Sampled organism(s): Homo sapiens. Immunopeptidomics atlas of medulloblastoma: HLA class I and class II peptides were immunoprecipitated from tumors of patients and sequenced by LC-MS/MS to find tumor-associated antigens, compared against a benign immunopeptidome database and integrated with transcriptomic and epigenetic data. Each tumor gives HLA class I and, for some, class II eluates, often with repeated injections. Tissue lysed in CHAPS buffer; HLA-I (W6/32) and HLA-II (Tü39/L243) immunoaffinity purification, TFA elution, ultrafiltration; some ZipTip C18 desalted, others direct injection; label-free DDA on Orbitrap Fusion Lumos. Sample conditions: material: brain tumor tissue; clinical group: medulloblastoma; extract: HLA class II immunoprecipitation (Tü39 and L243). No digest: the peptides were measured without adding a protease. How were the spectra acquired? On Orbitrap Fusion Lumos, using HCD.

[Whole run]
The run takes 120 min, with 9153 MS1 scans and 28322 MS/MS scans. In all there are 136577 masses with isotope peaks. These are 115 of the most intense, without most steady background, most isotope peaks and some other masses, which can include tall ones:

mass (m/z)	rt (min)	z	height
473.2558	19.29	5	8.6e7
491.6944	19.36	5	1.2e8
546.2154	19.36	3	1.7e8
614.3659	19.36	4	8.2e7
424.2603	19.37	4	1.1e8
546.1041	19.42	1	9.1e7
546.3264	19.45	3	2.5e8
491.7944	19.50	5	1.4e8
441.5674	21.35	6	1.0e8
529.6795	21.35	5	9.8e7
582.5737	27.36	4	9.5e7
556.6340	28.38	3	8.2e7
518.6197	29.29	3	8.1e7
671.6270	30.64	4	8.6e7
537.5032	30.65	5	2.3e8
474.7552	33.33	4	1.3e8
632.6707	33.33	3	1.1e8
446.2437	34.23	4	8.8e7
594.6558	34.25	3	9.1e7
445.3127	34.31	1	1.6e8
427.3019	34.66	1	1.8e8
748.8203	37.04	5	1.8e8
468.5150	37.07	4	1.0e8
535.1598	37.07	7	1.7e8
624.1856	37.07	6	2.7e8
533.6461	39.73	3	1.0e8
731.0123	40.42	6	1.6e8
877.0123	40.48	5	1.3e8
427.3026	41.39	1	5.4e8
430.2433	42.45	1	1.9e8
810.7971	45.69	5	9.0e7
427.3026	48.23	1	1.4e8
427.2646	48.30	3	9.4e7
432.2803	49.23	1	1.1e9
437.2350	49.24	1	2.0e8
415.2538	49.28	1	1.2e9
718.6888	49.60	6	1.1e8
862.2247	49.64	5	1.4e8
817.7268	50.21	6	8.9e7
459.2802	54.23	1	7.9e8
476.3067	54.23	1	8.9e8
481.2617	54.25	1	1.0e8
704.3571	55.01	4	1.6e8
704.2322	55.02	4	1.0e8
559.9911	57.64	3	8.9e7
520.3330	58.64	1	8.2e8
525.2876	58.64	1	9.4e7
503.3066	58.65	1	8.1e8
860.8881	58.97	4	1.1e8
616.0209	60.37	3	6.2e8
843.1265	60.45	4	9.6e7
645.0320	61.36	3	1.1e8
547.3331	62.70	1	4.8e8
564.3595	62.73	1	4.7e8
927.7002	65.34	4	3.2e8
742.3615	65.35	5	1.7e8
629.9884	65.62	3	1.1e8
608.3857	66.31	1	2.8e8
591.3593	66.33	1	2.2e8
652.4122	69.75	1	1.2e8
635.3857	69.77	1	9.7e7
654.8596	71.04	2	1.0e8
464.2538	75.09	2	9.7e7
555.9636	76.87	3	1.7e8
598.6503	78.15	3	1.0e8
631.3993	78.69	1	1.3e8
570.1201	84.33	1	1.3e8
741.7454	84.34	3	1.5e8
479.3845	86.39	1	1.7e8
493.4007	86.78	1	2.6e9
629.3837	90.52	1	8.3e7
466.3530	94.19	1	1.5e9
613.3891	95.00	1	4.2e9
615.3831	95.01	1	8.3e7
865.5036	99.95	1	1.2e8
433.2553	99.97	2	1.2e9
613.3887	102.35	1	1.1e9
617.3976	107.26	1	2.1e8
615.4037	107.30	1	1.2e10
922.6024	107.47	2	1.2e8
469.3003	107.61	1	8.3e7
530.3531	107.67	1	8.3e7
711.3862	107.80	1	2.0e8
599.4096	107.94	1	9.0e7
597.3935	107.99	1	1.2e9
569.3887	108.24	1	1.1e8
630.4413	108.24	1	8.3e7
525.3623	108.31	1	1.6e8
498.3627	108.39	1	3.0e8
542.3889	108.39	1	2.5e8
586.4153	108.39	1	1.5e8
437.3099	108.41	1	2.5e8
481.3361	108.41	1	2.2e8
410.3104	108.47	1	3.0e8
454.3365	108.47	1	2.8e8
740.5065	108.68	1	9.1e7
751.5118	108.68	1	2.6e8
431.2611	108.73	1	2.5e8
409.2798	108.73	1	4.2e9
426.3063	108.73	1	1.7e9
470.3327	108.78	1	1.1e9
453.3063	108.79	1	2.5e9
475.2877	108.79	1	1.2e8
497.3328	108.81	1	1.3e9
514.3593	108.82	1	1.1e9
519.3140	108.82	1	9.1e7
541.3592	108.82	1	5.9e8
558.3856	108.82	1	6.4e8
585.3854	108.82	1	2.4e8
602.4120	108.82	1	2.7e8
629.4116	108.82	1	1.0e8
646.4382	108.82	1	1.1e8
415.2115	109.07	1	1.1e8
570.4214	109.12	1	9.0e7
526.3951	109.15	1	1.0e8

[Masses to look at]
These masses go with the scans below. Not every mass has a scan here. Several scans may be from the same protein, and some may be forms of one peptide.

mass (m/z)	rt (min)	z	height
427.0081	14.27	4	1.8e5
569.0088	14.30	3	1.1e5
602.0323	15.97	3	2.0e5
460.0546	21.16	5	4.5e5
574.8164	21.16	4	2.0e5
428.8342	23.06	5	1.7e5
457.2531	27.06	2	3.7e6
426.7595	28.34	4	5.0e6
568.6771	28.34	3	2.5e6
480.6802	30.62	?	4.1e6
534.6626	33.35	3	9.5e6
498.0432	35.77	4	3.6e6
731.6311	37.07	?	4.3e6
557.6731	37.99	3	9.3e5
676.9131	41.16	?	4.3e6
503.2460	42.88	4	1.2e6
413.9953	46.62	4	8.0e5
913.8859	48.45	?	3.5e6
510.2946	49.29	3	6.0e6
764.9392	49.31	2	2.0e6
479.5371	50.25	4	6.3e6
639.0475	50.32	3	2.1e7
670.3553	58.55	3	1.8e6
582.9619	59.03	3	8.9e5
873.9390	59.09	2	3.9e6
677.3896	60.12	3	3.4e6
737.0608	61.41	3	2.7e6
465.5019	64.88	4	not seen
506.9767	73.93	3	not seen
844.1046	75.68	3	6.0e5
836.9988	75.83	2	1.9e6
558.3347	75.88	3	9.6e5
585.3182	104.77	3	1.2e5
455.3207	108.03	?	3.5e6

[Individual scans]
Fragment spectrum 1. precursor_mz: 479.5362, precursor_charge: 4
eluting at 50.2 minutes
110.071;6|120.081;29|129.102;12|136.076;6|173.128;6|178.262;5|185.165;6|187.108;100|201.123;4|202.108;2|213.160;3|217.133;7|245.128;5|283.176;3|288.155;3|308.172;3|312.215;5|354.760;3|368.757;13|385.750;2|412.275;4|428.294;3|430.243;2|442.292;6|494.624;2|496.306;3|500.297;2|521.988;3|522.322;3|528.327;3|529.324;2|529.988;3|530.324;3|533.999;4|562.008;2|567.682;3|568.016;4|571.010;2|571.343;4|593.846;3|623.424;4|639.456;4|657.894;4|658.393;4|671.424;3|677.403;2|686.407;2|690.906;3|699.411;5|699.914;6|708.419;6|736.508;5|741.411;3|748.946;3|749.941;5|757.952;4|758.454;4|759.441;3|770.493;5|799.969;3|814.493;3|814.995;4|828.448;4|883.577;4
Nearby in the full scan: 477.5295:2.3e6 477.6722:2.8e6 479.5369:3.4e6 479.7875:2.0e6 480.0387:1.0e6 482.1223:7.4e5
Peak labels: 120.081 is immonium F, 173.128 is internal-LS-CO, 185.165 is internal-LV-CO, 187.108 is y2, 201.123 is internal-LS, 213.160 is internal-LV, 217.133 is a2, 245.128 is b2, 283.176 is internal-PGK, 288.155 is y3, 385.750 is b7^2, 430.243 is b4, 442.292 is b8^2, 529.324 is b10^2, 593.846 is b11^2, 623.424 is internal-PGKKLV, 657.894 is b12^2, 658.393 is b12^2 iso1, 671.424 is b6, 699.411 is b13-H2O^2, 699.914 is b13-H2O^2 iso1, 708.419 is b13^2, 748.946 is b14-H2O^2, 757.952 is b14^2, 758.454 is b14^2 iso1, 770.493 is b7, 814.493 is b15^2, 814.995 is b15^2 iso1, 883.577 is b8
Proposed sequence: FPGKKLVLSSEKTVLTPA (0.99)

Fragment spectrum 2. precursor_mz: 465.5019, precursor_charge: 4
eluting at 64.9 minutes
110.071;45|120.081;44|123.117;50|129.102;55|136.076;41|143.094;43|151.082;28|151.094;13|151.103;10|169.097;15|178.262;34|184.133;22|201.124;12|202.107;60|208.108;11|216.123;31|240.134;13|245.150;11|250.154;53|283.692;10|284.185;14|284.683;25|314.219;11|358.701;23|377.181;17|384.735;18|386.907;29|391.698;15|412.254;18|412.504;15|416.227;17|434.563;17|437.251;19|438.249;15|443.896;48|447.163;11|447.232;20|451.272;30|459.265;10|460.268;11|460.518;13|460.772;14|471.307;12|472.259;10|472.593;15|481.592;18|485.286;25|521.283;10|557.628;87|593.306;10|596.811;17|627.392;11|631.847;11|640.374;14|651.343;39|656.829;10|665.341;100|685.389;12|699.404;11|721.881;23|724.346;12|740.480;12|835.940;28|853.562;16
Peak labels: 110.071 is immonium H, 120.081 is b2-NH3^2, 136.076 is immonium Y, 283.692 is b5-H2O^2, 284.185 is b5-NH3^2, 443.896 is b11^3, 471.307 is b4, 481.592 is b12^3, 557.628 is b14^3, 596.811 is b10^2, 656.829 is b11-NH3^2, 665.341 is b11^2, 721.881 is b12^2, 835.940 is b14^2
Proposed sequence: VRSKIAEYMNHLIDIG (0.85); else something unlisted (0.15)

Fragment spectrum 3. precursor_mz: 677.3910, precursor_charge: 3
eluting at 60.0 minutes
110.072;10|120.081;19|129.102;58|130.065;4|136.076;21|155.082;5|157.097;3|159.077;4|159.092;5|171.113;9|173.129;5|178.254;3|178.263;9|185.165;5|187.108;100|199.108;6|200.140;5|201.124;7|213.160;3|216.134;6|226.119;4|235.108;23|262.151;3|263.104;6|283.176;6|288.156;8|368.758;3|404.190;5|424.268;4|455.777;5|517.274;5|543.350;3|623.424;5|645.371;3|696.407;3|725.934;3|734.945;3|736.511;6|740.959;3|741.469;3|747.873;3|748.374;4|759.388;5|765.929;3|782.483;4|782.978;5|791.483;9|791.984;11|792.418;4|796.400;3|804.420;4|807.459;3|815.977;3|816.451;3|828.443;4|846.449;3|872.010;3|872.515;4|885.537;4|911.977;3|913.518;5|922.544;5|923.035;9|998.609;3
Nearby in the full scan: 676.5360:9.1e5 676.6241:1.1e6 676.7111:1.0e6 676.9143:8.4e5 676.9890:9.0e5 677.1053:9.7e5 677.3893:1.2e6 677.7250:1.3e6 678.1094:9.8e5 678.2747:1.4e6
Compared with scan 1, the neutral mass is about 115.04 Da heavier. Shared peaks include that scan's y2 and y3. Shifted by that mass, divided by the ion's charge: scan 1's b7 to 885.537 (b8 here), b8 to 998.609 (b9 here), b13^2 to 765.929 (b14^2 here), b15^2 to 872.010 (b16^2 here).
Peak labels: 120.081 is immonium F, 187.108 is y2, 235.108 is a2, 263.104 is b2, 283.176 is internal-PGK, 288.156 is y3, 623.424 is internal-PGKKLV, 734.945 is y14-NH3^2, 765.929 is b14^2, 872.010 is b16^2, 872.515 is b16^2 iso1, 885.537 is b8, 913.518 is b17-H2O^2, 922.544 is b17^2, 998.609 is b9
Proposed sequence: DFPGKKLVLSSEKTVLTPA (0.90)

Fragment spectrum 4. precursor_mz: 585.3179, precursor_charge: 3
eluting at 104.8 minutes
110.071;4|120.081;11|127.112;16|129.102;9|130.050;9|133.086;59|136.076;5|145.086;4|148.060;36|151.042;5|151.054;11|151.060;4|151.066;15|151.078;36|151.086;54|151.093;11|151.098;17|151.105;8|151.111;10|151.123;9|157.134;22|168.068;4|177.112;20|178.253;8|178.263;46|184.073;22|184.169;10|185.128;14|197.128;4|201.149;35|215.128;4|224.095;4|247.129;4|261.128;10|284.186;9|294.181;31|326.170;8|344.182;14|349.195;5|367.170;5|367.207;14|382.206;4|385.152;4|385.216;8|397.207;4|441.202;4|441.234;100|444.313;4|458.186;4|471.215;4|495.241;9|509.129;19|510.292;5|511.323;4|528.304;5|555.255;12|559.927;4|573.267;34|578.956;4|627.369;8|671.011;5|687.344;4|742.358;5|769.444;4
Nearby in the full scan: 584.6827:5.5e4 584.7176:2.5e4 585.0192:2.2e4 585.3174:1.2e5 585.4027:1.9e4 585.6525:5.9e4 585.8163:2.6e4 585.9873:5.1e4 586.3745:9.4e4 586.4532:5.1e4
Peak labels: 130.050 is y1-H2O, 148.060 is y1, 157.134 is a2, 185.128 is b2, 247.129 is y2, 294.181 is internal-VPP, 326.170 is y3-H2O, 344.182 is y3, 397.207 is b4-H2O, 441.234 is y4, 510.292 is b5-H2O, 528.304 is b5, 627.369 is b6, 769.444 is b8
Proposed sequence: AIETIVAAMSNLVPPVE (0.99)

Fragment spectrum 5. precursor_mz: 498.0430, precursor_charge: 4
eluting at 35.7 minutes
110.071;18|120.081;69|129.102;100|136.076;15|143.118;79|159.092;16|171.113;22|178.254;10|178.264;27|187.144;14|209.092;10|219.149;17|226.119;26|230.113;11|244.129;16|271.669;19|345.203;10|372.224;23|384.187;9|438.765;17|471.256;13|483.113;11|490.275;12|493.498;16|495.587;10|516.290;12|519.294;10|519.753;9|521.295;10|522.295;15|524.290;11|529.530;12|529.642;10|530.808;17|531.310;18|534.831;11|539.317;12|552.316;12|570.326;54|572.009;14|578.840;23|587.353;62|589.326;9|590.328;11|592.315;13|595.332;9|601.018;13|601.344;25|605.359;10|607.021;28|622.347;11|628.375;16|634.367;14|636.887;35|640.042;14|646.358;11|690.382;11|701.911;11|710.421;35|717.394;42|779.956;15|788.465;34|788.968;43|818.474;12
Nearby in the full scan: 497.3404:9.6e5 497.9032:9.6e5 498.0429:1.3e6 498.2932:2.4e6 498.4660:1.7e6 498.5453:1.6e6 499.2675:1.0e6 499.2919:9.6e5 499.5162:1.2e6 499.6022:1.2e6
Peak labels: 120.081 is immonium F, 143.118 is a2, 171.113 is b2, 230.113 is internal-TQ, 244.129 is internal-DK, 471.256 is b5, 522.295 is b10^2, 530.808 is y9^2, 531.310 is y9^2 iso1, 552.316 is b6-H2O, 570.326 is b6, 578.840 is y10-NH3^2, 587.353 is y10^2, 607.021 is y16^3, 628.375 is y11-NH3^2, 636.887 is y11^2, 640.042 is y17^3, 690.382 is y6, 701.911 is y12-NH3^2, 710.421 is y12^2, 717.394 is b7, 779.956 is y14-NH3^2, 788.465 is y14^2, 788.968 is y14^2 iso1, 818.474 is y7
Proposed sequence: AVDKGVFVLNKKNKLTQS (0.99)

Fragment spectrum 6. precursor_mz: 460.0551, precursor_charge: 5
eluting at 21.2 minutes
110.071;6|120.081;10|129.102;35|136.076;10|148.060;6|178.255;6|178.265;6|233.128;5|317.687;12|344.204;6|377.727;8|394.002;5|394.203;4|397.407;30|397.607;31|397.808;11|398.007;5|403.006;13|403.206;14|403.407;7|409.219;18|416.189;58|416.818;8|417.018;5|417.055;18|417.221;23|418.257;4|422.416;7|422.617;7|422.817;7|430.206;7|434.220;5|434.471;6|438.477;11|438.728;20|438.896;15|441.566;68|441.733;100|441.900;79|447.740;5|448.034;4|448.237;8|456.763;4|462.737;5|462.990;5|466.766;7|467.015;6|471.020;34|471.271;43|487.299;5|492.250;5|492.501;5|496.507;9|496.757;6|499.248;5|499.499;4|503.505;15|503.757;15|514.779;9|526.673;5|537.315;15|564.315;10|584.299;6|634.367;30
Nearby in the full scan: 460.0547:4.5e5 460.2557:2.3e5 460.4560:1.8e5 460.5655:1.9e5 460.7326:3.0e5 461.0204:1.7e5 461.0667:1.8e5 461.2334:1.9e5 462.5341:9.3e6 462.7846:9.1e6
Peak labels: 110.071 is immonium H, 120.081 is immonium F, 136.076 is immonium Y, 148.060 is y1, 416.189 is b4, 438.728 is b8-H2O^2, 447.740 is b8^2, 514.779 is y8^2, 564.315 is y9^2
Proposed sequence: RSGDHRGKFKVASFRKKYE (0.90)

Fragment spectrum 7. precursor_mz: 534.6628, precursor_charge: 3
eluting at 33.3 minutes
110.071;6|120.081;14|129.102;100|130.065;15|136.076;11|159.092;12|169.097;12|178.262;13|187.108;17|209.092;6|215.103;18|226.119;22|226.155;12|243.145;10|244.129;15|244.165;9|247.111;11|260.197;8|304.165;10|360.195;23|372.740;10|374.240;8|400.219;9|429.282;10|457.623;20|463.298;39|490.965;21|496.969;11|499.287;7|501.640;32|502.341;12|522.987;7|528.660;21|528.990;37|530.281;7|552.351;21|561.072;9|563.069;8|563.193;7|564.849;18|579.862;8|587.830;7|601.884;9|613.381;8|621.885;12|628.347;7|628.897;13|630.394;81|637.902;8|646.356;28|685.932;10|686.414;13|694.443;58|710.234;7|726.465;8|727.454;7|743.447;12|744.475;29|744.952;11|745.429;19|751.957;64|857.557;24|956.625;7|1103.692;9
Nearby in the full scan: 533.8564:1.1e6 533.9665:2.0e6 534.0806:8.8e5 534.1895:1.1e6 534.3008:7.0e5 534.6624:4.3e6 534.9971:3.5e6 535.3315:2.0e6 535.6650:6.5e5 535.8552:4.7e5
Peak labels: 120.081 is immonium F, 187.108 is a2, 215.103 is b2, 243.145 is internal-NK, 244.129 is internal-DK, 260.197 is y2, 304.165 is internal-GVF, 372.740 is y6^2, 374.240 is y3, 400.219 is b4, 429.282 is y7^2, 463.298 is y12^3, 499.287 is b5, 501.640 is y13^3, 528.660 is precursor-H2O^3, 528.990 is precursor-NH3^3, 552.351 is y9^2, 601.884 is y10^2, 621.885 is y11-NH3^2, 628.347 is b6-H2O, 630.394 is y11^2, 646.356 is b6, 685.932 is y12-NH3^2, 694.443 is y12^2, 743.447 is y13-NH3^2, 744.475 is y6, 745.429 is b7, 751.957 is y13^2, 857.557 is y7, 956.625 is y8, 1103.692 is y9
Proposed sequence: VDKGVFVLNKKNKL (0.99)

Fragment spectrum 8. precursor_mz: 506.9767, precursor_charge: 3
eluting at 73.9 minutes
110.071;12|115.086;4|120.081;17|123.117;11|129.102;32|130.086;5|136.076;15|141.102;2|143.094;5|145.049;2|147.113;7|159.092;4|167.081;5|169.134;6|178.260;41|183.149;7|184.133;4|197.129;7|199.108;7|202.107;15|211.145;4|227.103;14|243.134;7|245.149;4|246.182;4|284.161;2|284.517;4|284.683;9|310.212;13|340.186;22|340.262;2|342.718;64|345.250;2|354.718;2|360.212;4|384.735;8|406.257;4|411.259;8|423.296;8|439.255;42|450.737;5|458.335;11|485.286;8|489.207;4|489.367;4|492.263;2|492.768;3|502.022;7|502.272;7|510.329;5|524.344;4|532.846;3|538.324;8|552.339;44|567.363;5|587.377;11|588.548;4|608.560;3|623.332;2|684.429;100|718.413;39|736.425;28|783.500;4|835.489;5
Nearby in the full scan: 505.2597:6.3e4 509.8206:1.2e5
Peak labels: 129.102 is y1-H2O, 130.086 is y1-NH3, 147.113 is y1, 169.134 is internal-PV-CO, 183.149 is a2, 197.129 is internal-PV, 199.108 is internal-EP-CO, 211.145 is b2, 227.103 is internal-EP, 243.134 is internal-IE, 246.182 is y2, 284.161 is internal-PSV, 310.212 is b3, 340.186 is internal-IEP, 342.718 is y6^2, 345.250 is y3, 423.296 is b4, 439.255 is internal-PVIE, 458.335 is y4, 524.344 is a5, 538.324 is internal-PELVV, 552.339 is b5, 587.377 is y5, 684.429 is y6, 718.413 is b7-H2O, 736.425 is b7, 783.500 is y7, 835.489 is b8
Proposed sequence: IPVIEPSVPELVVK (0.99)

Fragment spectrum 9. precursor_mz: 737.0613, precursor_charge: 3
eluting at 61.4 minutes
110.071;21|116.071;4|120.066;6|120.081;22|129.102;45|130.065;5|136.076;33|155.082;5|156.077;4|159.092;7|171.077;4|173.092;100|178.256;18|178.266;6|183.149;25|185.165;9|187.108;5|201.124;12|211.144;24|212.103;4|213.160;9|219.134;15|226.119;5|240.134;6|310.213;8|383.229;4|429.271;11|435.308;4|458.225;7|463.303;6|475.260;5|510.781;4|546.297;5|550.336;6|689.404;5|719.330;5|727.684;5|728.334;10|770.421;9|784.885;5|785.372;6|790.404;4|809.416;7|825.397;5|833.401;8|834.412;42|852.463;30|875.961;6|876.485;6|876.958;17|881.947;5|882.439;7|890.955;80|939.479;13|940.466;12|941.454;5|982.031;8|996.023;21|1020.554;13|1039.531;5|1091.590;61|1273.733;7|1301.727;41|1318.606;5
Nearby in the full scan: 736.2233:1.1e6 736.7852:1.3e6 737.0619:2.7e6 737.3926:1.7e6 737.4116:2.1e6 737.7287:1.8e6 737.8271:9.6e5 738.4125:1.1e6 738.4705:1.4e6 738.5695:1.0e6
Peak labels: 110.071 is immonium H, 120.066 is y1, 185.165 is a2, 201.124 is y2-H2O, 213.160 is b2, 219.134 is y2, 310.213 is internal-PIV, 429.271 is y4, 435.308 is a4, 463.303 is b4, 550.336 is b5, 809.416 is b8, 834.412 is b16^2, 881.947 is b17-H2O^2, 882.439 is b17-NH3^2, 890.955 is b17^2, 939.479 is b18^2, 996.023 is b19^2, 1039.531 is b10
Proposed sequence: VILHSGSDMVQAERSGIPIVT (0.99)

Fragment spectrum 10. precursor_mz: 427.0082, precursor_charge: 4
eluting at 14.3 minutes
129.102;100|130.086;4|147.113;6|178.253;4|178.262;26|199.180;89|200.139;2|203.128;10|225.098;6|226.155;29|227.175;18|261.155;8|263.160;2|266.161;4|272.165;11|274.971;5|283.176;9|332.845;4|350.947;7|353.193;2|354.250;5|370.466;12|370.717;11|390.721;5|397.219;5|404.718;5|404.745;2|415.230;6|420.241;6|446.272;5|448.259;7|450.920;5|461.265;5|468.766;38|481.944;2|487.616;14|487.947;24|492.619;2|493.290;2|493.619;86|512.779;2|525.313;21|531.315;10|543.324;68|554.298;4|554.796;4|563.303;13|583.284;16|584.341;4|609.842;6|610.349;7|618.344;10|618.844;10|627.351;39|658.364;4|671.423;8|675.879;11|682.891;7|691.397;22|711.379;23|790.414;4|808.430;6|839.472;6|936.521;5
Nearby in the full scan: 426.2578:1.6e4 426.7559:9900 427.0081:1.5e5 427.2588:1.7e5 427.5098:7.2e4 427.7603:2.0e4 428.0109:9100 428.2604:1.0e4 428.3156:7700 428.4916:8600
Peak labels: 129.102 is y1-H2O, 130.086 is y1-NH3, 147.113 is y1, 199.180 is a2, 225.098 is internal-SH, 226.155 is internal-PK, 227.175 is b2, 261.155 is y2, 266.161 is internal-HK, 272.165 is y5^2, 283.176 is internal-KPG, 353.193 is internal-SHK, 354.250 is internal-PKK, 370.466 is y13^4, 370.717 is y13^4 iso1, 397.219 is internal-PGKN, 404.745 is y7^2, 446.272 is y4, 448.259 is y8^2, 461.265 is y12^3, 493.619 is y13^3, 512.779 is y9^2, 531.315 is y14^3, 543.324 is y5, 554.298 is y10-H2O^2, 554.796 is y10-NH3^2, 563.303 is y10^2, 584.341 is internal-PKKTE, 618.344 is y11-H2O^2, 618.844 is y11-H2O^2 iso1, 627.351 is y11^2, 671.423 is y6, 682.891 is y12-NH3^2, 691.397 is y12^2
Proposed sequence: LLPKKTESHKPGKNK (0.99)

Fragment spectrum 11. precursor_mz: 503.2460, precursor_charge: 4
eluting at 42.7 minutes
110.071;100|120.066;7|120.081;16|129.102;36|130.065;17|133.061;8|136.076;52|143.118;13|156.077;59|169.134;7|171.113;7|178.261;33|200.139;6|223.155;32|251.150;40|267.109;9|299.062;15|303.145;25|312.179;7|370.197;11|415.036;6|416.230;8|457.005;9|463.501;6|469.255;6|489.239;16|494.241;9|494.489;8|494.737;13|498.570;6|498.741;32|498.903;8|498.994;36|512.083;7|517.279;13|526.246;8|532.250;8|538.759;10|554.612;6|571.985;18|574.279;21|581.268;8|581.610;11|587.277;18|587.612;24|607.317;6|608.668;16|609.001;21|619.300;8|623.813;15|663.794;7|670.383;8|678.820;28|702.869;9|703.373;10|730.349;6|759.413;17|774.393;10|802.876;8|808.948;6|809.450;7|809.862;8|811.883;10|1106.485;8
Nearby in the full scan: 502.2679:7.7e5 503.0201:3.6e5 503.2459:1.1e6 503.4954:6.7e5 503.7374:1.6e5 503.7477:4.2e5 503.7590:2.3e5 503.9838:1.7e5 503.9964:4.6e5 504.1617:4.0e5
Peak labels: 110.071 is immonium H, 120.081 is immonium F, 136.076 is immonium Y, 156.077 is y1, 223.155 is a2, 251.150 is b2, 303.145 is y2, 370.197 is b3-H2O, 416.230 is y3, 498.570 is b11^3, 498.741 is precursor-H2O^4, 498.903 is b11^3 iso1, 498.994 is precursor-NH3^4, 517.279 is y4, 532.250 is b12^3, 587.277 is y13^3, 587.612 is y13^3 iso1, 678.820 is b10^2, 730.349 is y11^2, 802.876 is y12-H2O^2, 811.883 is y12^2
Proposed sequence: HLHYIERYEDHTIFH (0.99)

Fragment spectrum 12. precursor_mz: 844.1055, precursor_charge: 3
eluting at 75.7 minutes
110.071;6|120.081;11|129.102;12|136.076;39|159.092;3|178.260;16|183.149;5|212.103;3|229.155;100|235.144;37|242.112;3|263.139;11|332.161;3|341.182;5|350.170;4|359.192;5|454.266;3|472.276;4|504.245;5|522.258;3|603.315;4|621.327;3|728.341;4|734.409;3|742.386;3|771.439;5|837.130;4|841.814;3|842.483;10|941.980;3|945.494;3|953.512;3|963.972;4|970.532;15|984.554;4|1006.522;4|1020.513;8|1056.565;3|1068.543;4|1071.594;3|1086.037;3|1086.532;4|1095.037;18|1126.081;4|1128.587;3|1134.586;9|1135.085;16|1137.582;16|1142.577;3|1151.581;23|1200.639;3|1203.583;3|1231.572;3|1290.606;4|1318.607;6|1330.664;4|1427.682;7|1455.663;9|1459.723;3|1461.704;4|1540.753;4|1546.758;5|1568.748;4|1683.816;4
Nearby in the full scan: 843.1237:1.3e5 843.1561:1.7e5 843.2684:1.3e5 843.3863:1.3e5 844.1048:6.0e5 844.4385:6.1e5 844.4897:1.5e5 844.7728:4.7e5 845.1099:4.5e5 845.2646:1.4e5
Peak labels: 110.071 is immonium H, 136.076 is immonium Y, 229.155 is y2, 235.144 is a2, 263.139 is b2, 332.161 is b3-H2O, 350.170 is b3, 359.192 is internal-VSAT, 504.245 is b5-H2O, 522.258 is b5, 603.315 is b6-H2O, 621.327 is b6, 734.409 is b7, 771.439 is y7, 842.483 is y8, 953.512 is y9-NH3, 970.532 is y9, 984.554 is b9, 1071.594 is b10, 1086.037 is b21-H2O^2, 1086.532 is b21-NH3^2, 1095.037 is b21^2, 1126.081 is y22-NH3^2, 1134.586 is y22^2, 1135.085 is y22^2 iso1, 1142.577 is b22-H2O^2, 1151.581 is b22^2, 1200.639 is y11, 1330.664 is b13, 1459.723 is y14, 1461.704 is b14, 1546.758 is y15, 1683.816 is y16
Proposed sequence: YVSATVILHSGSDMVQAERSGIPI (0.99)

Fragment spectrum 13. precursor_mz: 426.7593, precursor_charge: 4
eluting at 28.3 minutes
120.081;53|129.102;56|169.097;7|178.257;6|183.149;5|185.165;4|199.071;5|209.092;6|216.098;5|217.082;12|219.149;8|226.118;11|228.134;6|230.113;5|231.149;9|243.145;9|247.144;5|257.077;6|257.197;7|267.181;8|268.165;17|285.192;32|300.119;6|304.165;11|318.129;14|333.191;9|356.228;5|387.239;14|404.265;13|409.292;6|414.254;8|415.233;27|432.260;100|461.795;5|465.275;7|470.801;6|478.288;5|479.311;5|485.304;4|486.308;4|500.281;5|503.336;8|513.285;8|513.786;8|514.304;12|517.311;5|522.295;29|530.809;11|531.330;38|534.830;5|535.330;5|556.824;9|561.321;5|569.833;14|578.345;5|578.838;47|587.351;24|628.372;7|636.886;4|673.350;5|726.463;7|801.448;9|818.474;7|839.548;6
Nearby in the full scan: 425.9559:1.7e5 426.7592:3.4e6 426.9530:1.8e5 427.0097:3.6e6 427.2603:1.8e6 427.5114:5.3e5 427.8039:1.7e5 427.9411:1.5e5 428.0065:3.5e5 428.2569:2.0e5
Relative to scan 5, the neutral mass is about 285.13 Da lighter. The peaks in common include scan 5's y7, y9^2, y10^2 and y11^2. Moved by the same mass: scan 5's b6 to 285.192 (b3 here), b7 to 432.260 (b4 here).
Peak labels: 120.081 is immonium F, 169.097 is b2-NH3, 216.098 is y2-H2O, 217.082 is y2-NH3, 219.149 is internal-VF-CO, 228.134 is internal-LN, 230.113 is internal-TQ, 243.145 is internal-NK, 247.144 is internal-VF, 257.197 is a3, 267.181 is b3-H2O, 268.165 is b3-NH3, 285.192 is b3, 304.165 is internal-GVF, 318.129 is y3-NH3, 356.228 is internal-LNK, 404.265 is a4, 414.254 is b4-H2O, 415.233 is b4-NH3, 432.260 is b4, 465.275 is y8-NH3^2, 503.336 is a5, 514.304 is b5-NH3, 522.295 is y9-NH3^2, 530.809 is y9^2, 531.330 is b5, 578.345 is y10-H2O^2, 578.838 is y10-NH3^2, 587.351 is y10^2, 628.372 is y11-NH3^2, 636.886 is y11^2, 673.350 is y6-NH3, 801.448 is y7-NH3, 818.474 is y7
Proposed sequence: KGVFVLNKKNKLTQS (0.90)

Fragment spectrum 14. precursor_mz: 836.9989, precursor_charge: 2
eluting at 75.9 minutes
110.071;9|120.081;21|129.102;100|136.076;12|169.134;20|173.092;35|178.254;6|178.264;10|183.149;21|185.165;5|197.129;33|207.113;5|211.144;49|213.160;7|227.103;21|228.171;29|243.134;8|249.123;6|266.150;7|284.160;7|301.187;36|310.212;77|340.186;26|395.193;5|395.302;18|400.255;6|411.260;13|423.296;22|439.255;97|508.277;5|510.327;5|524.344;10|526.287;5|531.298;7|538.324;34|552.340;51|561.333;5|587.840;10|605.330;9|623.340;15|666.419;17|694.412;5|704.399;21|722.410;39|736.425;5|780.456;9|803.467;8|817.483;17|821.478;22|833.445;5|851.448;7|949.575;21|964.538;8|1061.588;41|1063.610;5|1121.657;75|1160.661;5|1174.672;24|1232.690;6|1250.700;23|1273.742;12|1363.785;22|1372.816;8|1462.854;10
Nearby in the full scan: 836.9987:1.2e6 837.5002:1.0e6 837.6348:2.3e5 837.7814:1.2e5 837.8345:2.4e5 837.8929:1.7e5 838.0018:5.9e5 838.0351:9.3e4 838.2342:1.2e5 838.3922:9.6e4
Relative to scan 8, the neutral mass is about 154.07 Da heavier. The peaks in common include that scan's b2, b3, b4, b5 and b7. Shifted by that mass: that scan's y1 to 301.187 (y3 here), y2 to 400.255 (y4 here).
Peak labels: 169.134 is internal-PV-CO, 173.092 is y2, 183.149 is a2, 185.165 is internal-VI-CO, 197.129 is internal-PV, 211.144 is b2, 213.160 is internal-VI, 227.103 is internal-EP, 228.171 is internal-VK, 243.134 is internal-IE, 284.160 is y3-NH3, 301.187 is y3, 310.212 is b3, 340.186 is internal-IEP, 395.302 is a4, 400.255 is y4, 423.296 is b4, 439.255 is internal-PVIE, 524.344 is a5, 538.324 is internal-PELVV, 552.340 is b5, 561.333 is y11^2, 623.340 is internal-PVIEPS, 666.419 is internal-PELVVK, 736.425 is b7, 780.456 is y15^2, 817.483 is b8-H2O, 821.478 is y8-NH3, 1061.588 is b10, 1121.657 is y11, 1174.672 is b11, 1232.690 is y12-H2O, 1250.700 is y12, 1273.742 is b12, 1363.785 is y13, 1372.816 is b13, 1462.854 is y14
Proposed sequence: IPVIEPSVPELVVKPG (0.99)

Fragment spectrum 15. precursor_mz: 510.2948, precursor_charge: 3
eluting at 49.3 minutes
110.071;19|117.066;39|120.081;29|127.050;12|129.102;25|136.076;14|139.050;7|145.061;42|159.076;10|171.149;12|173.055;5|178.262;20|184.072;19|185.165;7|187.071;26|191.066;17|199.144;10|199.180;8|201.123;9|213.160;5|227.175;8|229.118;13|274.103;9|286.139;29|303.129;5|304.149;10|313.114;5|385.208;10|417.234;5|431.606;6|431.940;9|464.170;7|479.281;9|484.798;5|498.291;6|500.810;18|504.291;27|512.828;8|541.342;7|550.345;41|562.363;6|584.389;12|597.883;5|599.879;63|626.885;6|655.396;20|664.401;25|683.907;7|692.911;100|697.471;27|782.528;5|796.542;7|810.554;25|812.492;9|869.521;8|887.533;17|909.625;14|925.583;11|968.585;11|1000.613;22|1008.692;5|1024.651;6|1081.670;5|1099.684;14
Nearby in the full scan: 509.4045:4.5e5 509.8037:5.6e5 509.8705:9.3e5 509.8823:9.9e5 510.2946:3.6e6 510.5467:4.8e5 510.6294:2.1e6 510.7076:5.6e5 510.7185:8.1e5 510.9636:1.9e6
Peak labels: 117.066 is a2, 127.050 is b2-H2O, 145.061 is b2, 159.076 is internal-GE-CO, 171.149 is internal-VV-CO, 173.055 is y2-H2O, 184.072 is b3-H2O, 185.165 is internal-VL-CO, 187.071 is internal-GE, 191.066 is y2, 199.144 is internal-VV, 199.180 is internal-LL-CO, 201.123 is internal-LS, 213.160 is internal-VL, 227.175 is internal-LL, 229.118 is internal-EV, 274.103 is internal-SGE, 286.139 is y3-H2O, 304.149 is y3, 313.114 is b4-H2O, 385.208 is internal-GEVV, 417.234 is y4, 498.291 is y5-H2O, 500.810 is y9^2, 504.291 is precursor-H2O^3, 541.342 is y10-H2O^2, 550.345 is y10^2, 599.879 is y11^2, 655.396 is y12-H2O^2, 664.401 is y12^2, 683.907 is y13-H2O^2, 692.911 is y13^2, 869.521 is y8-H2O, 887.533 is y8, 1000.613 is y9, 1081.670 is y10-H2O, 1099.684 is y10
Proposed sequence: GSGEVVLSRKVLLDG (0.99)

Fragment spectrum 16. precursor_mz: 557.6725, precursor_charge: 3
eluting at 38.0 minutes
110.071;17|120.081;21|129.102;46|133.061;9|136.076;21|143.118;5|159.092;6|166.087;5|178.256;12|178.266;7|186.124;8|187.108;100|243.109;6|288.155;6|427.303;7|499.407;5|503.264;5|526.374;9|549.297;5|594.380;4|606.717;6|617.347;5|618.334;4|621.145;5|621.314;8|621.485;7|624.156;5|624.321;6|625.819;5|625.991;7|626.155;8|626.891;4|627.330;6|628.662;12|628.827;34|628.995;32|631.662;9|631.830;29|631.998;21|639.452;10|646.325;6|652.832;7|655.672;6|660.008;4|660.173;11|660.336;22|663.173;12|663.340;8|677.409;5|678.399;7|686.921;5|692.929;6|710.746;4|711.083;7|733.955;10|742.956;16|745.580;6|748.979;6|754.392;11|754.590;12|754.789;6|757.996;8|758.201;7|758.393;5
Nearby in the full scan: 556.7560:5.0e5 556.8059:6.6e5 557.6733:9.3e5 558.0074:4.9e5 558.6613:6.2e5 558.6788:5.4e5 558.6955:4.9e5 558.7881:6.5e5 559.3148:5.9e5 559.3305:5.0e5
Relative to scan 1, the neutral mass is about 244.12 Da lighter. Shared peaks include scan 1's y2 and y3. Shifted by that mass: scan 1's b4 to 186.124 (b2 here), b6 to 427.303 (b4 here), b7 to 526.374 (b5 here), b8 to 639.452 (b6 here).
Peak labels: 186.124 is b2, 187.108 is y2, 288.155 is y3, 427.303 is b4, 526.374 is b5, 626.891 is b12-H2O^2, 639.452 is b6, 733.955 is b14-H2O^2, 742.956 is b14^2
Proposed sequence: GKKLVLSSEKTVLTPA (0.90)

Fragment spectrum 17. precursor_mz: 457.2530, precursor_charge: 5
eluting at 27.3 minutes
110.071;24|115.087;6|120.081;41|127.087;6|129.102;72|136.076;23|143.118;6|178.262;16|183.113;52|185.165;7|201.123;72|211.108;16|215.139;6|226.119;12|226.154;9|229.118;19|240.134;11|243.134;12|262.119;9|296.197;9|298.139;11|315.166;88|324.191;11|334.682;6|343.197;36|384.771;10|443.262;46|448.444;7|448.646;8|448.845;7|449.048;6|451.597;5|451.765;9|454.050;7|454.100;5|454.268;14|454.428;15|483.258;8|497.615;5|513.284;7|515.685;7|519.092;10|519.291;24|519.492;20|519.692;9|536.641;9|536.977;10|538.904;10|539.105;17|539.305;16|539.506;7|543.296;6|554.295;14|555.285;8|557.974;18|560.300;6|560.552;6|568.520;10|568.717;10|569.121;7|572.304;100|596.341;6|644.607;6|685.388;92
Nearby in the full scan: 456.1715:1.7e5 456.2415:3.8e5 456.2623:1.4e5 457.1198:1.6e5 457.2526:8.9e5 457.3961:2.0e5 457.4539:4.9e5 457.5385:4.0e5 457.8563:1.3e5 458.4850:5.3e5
Peak labels: nothing assigned
Proposed sequence: unassigned

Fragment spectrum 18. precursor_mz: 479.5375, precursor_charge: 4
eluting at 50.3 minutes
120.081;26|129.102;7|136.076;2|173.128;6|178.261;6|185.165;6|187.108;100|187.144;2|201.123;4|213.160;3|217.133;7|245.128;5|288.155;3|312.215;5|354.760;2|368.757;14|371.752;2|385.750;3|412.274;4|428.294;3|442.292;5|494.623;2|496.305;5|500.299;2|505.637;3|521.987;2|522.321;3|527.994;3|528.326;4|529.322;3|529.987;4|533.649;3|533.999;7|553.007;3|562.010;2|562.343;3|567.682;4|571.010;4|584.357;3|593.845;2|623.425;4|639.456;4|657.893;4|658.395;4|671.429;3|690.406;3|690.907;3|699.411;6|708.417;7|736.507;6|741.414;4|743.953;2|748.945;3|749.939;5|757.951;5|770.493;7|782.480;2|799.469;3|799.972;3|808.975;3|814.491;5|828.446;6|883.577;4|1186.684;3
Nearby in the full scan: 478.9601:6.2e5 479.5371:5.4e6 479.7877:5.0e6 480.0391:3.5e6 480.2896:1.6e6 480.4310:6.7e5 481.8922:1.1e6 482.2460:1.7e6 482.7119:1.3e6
The same precursor as scan 1 and at about the same time. The peaks in common include that scan's b10^2, b11^2, b12^2, b13^2, b14^2, b15^2, y2 and y3.
Peak labels: 120.081 is immonium F, 173.128 is internal-LS-CO, 185.165 is internal-LV-CO, 187.108 is y2, 201.123 is internal-LS, 213.160 is internal-LV, 217.133 is a2, 245.128 is b2, 288.155 is y3, 385.750 is b7^2, 442.292 is b8^2, 505.637 is b14^3, 529.322 is b10^2, 593.845 is b11^2, 623.425 is internal-PGKKLV, 657.893 is b12^2, 658.395 is b12^2 iso1, 671.429 is b6, 699.411 is b13-H2O^2, 708.417 is b13^2, 748.945 is b14-H2O^2, 757.951 is b14^2, 770.493 is b7, 814.491 is b15^2, 883.577 is b8, 1186.684 is b11
Proposed sequence: FPGKKLVLSSEKTVLTPA (0.99)

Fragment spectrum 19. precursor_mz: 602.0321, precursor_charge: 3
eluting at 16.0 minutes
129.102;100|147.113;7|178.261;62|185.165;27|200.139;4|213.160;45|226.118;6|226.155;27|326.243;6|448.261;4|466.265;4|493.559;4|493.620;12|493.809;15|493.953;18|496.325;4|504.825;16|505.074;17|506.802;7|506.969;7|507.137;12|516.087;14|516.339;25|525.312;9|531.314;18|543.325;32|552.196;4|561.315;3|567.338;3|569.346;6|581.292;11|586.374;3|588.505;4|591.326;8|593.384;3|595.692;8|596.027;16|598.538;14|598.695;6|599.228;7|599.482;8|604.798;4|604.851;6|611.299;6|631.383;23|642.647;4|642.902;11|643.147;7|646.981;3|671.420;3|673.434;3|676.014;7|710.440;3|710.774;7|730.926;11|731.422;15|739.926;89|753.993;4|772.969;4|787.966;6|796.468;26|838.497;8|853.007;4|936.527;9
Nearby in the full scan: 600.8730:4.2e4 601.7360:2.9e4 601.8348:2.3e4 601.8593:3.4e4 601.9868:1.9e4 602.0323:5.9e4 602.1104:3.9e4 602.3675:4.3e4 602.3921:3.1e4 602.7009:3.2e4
Against scan 10, the neutral mass is about 99.07 Da heavier. Shared peaks include scan 10's y1, y5, y6, y8^2, y13^3 and y14^3. Shifted by that mass: scan 10's b2 to 326.243 (b3 here).
Peak labels: 129.102 is y1-H2O, 147.113 is y1, 185.165 is a2, 213.160 is b2, 326.243 is b3, 448.261 is y8^2, 493.620 is y13^3, 493.953 is y13^3 iso1, 531.314 is y14^3, 543.325 is y5, 567.338 is b10^2, 596.027 is precursor-H2O^3, 631.383 is b11^2, 671.420 is y6, 730.926 is y13-H2O^2, 731.422 is y13-H2O^2 iso1, 739.926 is y13^2, 796.468 is y14^2, 853.007 is y15^2
Proposed sequence: VLLPKKTESHKPGKNK (0.90)

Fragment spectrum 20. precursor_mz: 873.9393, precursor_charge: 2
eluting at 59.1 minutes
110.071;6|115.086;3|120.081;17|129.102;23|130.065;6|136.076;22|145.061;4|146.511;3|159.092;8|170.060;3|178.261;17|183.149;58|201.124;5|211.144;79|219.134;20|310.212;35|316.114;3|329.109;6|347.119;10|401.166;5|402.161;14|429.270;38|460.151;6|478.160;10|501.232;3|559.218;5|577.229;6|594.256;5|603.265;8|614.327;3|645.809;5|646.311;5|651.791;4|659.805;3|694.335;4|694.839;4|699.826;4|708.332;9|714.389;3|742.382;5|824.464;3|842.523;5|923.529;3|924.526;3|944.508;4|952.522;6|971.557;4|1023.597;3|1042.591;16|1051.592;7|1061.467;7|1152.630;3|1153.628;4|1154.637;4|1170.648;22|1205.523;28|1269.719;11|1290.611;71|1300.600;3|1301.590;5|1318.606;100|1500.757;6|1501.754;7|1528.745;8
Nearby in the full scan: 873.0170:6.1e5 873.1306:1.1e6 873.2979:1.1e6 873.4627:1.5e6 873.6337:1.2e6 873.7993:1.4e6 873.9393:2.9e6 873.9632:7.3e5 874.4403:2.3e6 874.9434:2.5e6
Relative to scan 9, this peptide measures about 462.30 Da lighter. Shared peaks include scan 9's y2 and y4. Shifted by that mass, divided by the ion's charge: that scan's b8 to 347.119 (b4 here), b10 to 577.229 (b6 here), b16^2 to 603.265 (b12^2 here), b17^2 to 659.805 (b13^2 here), b18^2 to 708.332 (b14^2 here).
Peak labels: 145.061 is b2, 183.149 is internal-IP-CO, 201.124 is y2-H2O, 211.144 is internal-IP, 219.134 is y2, 310.212 is internal-PIV, 329.109 is b4-H2O, 347.119 is b4, 429.270 is y4, 460.151 is b5-H2O, 478.160 is b5, 559.218 is b6-H2O, 577.229 is b6, 594.256 is b12-H2O^2, 603.265 is b12^2, 659.805 is b13^2, 699.826 is b14-NH3^2, 708.332 is b14^2, 971.557 is y9, 1042.591 is y10, 1061.467 is b10, 1152.630 is y11-H2O, 1153.628 is y11-NH3, 1154.637 is y11-NH3 iso1, 1170.648 is y11, 1205.523 is b12, 1269.719 is y12, 1290.611 is a13, 1300.600 is b13-H2O, 1301.590 is b13-NH3, 1318.606 is b13, 1500.757 is a15, 1501.754 is a15 iso1, 1528.745 is b15
Proposed sequence: SGSDMVQAERSGIPIVT (0.99)

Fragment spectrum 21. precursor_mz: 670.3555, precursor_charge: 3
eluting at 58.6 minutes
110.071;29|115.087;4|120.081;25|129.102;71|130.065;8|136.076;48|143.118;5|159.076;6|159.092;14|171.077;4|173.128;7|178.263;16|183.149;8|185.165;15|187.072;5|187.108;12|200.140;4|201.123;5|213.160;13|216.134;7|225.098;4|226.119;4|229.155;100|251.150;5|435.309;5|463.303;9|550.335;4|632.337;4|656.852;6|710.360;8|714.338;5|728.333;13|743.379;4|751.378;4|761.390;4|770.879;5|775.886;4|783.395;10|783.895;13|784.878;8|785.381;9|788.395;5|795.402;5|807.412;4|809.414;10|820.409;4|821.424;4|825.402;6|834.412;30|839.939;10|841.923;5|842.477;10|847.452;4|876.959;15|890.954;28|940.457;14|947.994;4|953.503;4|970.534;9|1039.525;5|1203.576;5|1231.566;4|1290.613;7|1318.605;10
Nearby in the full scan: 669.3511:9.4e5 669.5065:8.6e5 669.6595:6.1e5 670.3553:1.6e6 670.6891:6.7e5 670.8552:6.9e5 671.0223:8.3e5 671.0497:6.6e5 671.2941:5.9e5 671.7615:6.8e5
Compared with scan 9, this peptide measures about 200.12 Da lighter. Shared peaks include scan 9's b2, b4, b5, b8, b10, b16^2 and b17^2. Moved by the same mass: scan 9's y4 to 229.155 (y2 here).
Peak labels: 110.071 is immonium H, 185.165 is a2, 213.160 is b2, 229.155 is y2, 435.309 is a4, 463.303 is b4, 550.335 is b5, 809.414 is b8, 825.402 is b16-H2O^2, 834.412 is b16^2, 842.477 is y8, 890.954 is b17^2, 940.457 is b9, 953.503 is y9-NH3, 970.534 is y9, 1039.525 is b10
Proposed sequence: VILHSGSDMVQAERSGIPI (0.99)

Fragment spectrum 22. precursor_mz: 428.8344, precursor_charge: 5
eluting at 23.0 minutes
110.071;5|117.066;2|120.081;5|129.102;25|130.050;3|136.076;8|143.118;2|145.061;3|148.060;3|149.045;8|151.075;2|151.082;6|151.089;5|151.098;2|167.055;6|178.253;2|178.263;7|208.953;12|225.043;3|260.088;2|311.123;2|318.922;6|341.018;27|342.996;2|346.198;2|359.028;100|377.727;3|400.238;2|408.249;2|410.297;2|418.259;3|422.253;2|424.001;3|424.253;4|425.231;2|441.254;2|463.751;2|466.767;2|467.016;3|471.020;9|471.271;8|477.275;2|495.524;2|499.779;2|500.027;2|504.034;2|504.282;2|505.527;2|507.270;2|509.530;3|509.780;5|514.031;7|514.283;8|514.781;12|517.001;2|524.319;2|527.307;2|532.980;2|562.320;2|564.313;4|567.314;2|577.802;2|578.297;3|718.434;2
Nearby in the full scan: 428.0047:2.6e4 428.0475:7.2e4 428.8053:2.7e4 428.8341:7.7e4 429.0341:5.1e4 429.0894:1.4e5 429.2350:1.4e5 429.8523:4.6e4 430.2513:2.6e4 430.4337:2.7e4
Relative to scan 6, the neutral mass is about 156.10 Da lighter. Recurring here: that scan's y1, y8^2 and y9^2. Moved by the same mass: scan 6's b4 to 260.088 (b3 here).
Peak labels: 110.071 is immonium H, 117.066 is a2, 120.081 is immonium F, 130.050 is y1-H2O, 136.076 is immonium Y, 145.061 is b2, 148.060 is y1, 260.088 is b3, 311.123 is y2, 425.231 is precursor-H2O^5, 507.270 is b9^2, 514.781 is y8^2, 564.313 is y9^2, 567.314 is y4
Proposed sequence: SGDHRGKFKVASFRKKYE (0.90)

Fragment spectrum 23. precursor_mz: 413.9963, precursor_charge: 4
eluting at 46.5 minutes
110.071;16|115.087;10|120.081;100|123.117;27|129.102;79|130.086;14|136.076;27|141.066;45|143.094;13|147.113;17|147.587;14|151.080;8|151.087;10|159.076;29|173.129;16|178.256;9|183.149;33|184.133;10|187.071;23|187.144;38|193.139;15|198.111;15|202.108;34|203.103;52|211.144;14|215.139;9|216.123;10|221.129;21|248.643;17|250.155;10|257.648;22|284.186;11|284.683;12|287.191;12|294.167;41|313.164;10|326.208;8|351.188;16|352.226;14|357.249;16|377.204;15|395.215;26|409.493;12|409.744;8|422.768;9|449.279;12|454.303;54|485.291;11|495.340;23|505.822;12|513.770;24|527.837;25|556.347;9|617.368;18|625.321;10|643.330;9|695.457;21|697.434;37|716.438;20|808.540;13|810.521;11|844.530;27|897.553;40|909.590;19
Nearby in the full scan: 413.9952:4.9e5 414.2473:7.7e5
Peak labels: 110.071 is immonium H, 120.081 is immonium F, 147.587 is b2^2, 198.111 is b3^2, 203.103 is y2, 294.167 is b2, 313.164 is b5-H2O^2, 377.204 is b3-H2O, 395.215 is b3, 409.493 is precursor-H2O^4, 409.744 is precursor-H2O^4 iso1, 449.279 is y8^2, 495.340 is internal-PRLK, 505.822 is y9^2, 556.347 is y10^2, 625.321 is b5-H2O, 643.330 is b5, 697.434 is y6, 810.521 is y7, 897.553 is y8
Proposed sequence: RHTFTLSLPRLKPS (0.99)

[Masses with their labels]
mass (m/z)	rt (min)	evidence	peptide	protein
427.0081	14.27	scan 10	LLPKKTESHKPGKNK	H2AC21
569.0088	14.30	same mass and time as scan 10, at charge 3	LLPKKTESHKPGKNK	H2AC21
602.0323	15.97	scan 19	VLLPKKTESHKPGKNK	H2AC21
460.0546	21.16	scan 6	RSGDHRGKFKVASFRKKYE	PEBP1
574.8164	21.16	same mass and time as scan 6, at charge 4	RSGDHRGKFKVASFRKKYE	PEBP1
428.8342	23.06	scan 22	SGDHRGKFKVASFRKKYE	PEBP1
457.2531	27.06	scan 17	no label	-
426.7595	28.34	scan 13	KGVFVLNKKNKLTQS	C3
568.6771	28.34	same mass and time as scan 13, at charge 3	KGVFVLNKKNKLTQS	C3
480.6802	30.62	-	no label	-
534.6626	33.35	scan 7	VDKGVFVLNKKNKL	C3
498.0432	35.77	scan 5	AVDKGVFVLNKKNKLTQS	C3
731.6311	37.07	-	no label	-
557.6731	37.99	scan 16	GKKLVLSSEKTVLTPA	C3
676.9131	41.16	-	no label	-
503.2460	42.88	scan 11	HLHYIERYEDHTIFH	MRPS5
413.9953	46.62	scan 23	RHTFTLSLPRLKPS	CSF1R
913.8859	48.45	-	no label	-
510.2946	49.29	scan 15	GSGEVVLSRKVLLDG	C3
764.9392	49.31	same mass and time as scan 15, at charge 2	GSGEVVLSRKVLLDG	C3
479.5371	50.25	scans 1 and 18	FPGKKLVLSSEKTVLTPA	C3
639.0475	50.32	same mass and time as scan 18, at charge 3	FPGKKLVLSSEKTVLTPA	C3
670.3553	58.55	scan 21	VILHSGSDMVQAERSGIPI	C3
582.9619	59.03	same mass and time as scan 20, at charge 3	SGSDMVQAERSGIPIVT	C3
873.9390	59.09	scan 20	SGSDMVQAERSGIPIVT	C3
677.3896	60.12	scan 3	DFPGKKLVLSSEKTVLTPA	C3
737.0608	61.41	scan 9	VILHSGSDMVQAERSGIPIVT	C3
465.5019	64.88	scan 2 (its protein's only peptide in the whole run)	VRSKIAEYMNHLIDIG	AMY2A (or a close relative) (rests on one peptide)
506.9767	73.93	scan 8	IPVIEPSVPELVVK	CSF1R
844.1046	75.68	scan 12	YVSATVILHSGSDMVQAERSGIPI	C3
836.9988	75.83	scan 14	IPVIEPSVPELVVKPG	CSF1R
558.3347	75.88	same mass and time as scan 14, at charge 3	IPVIEPSVPELVVKPG	CSF1R
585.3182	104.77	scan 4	AIETIVAAMSNLVPPVE	GNAS
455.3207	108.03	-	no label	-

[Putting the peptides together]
- Scans 1, 3, 5, 7, 9, 12, 13, 15, 16, 18, 20 and 21: 11 peptides of Complement C3 (C3, P01024). These scans cover residues 61-79, 296-310, 325-350 and 597-614 of its 1663 residues.
- Scans 6 and 22: 2 peptides of Phosphatidylethanolamine-binding protein 1 (PEBP1, P30086). These scans cover residues 141-159 of its 187 residues.
- Scans 8, 14 and 23: 3 peptides of Macrophage colony-stimulating factor 1 receptor (CSF1R, P07333). These scans cover residues 20-35 and 361-374 of its 972 residues.
- Scans 10 and 19: 2 peptides of Histone H2A type 2-B (H2AC21, Q8IUE6). These scans cover residues 115-130 of its 130 residues.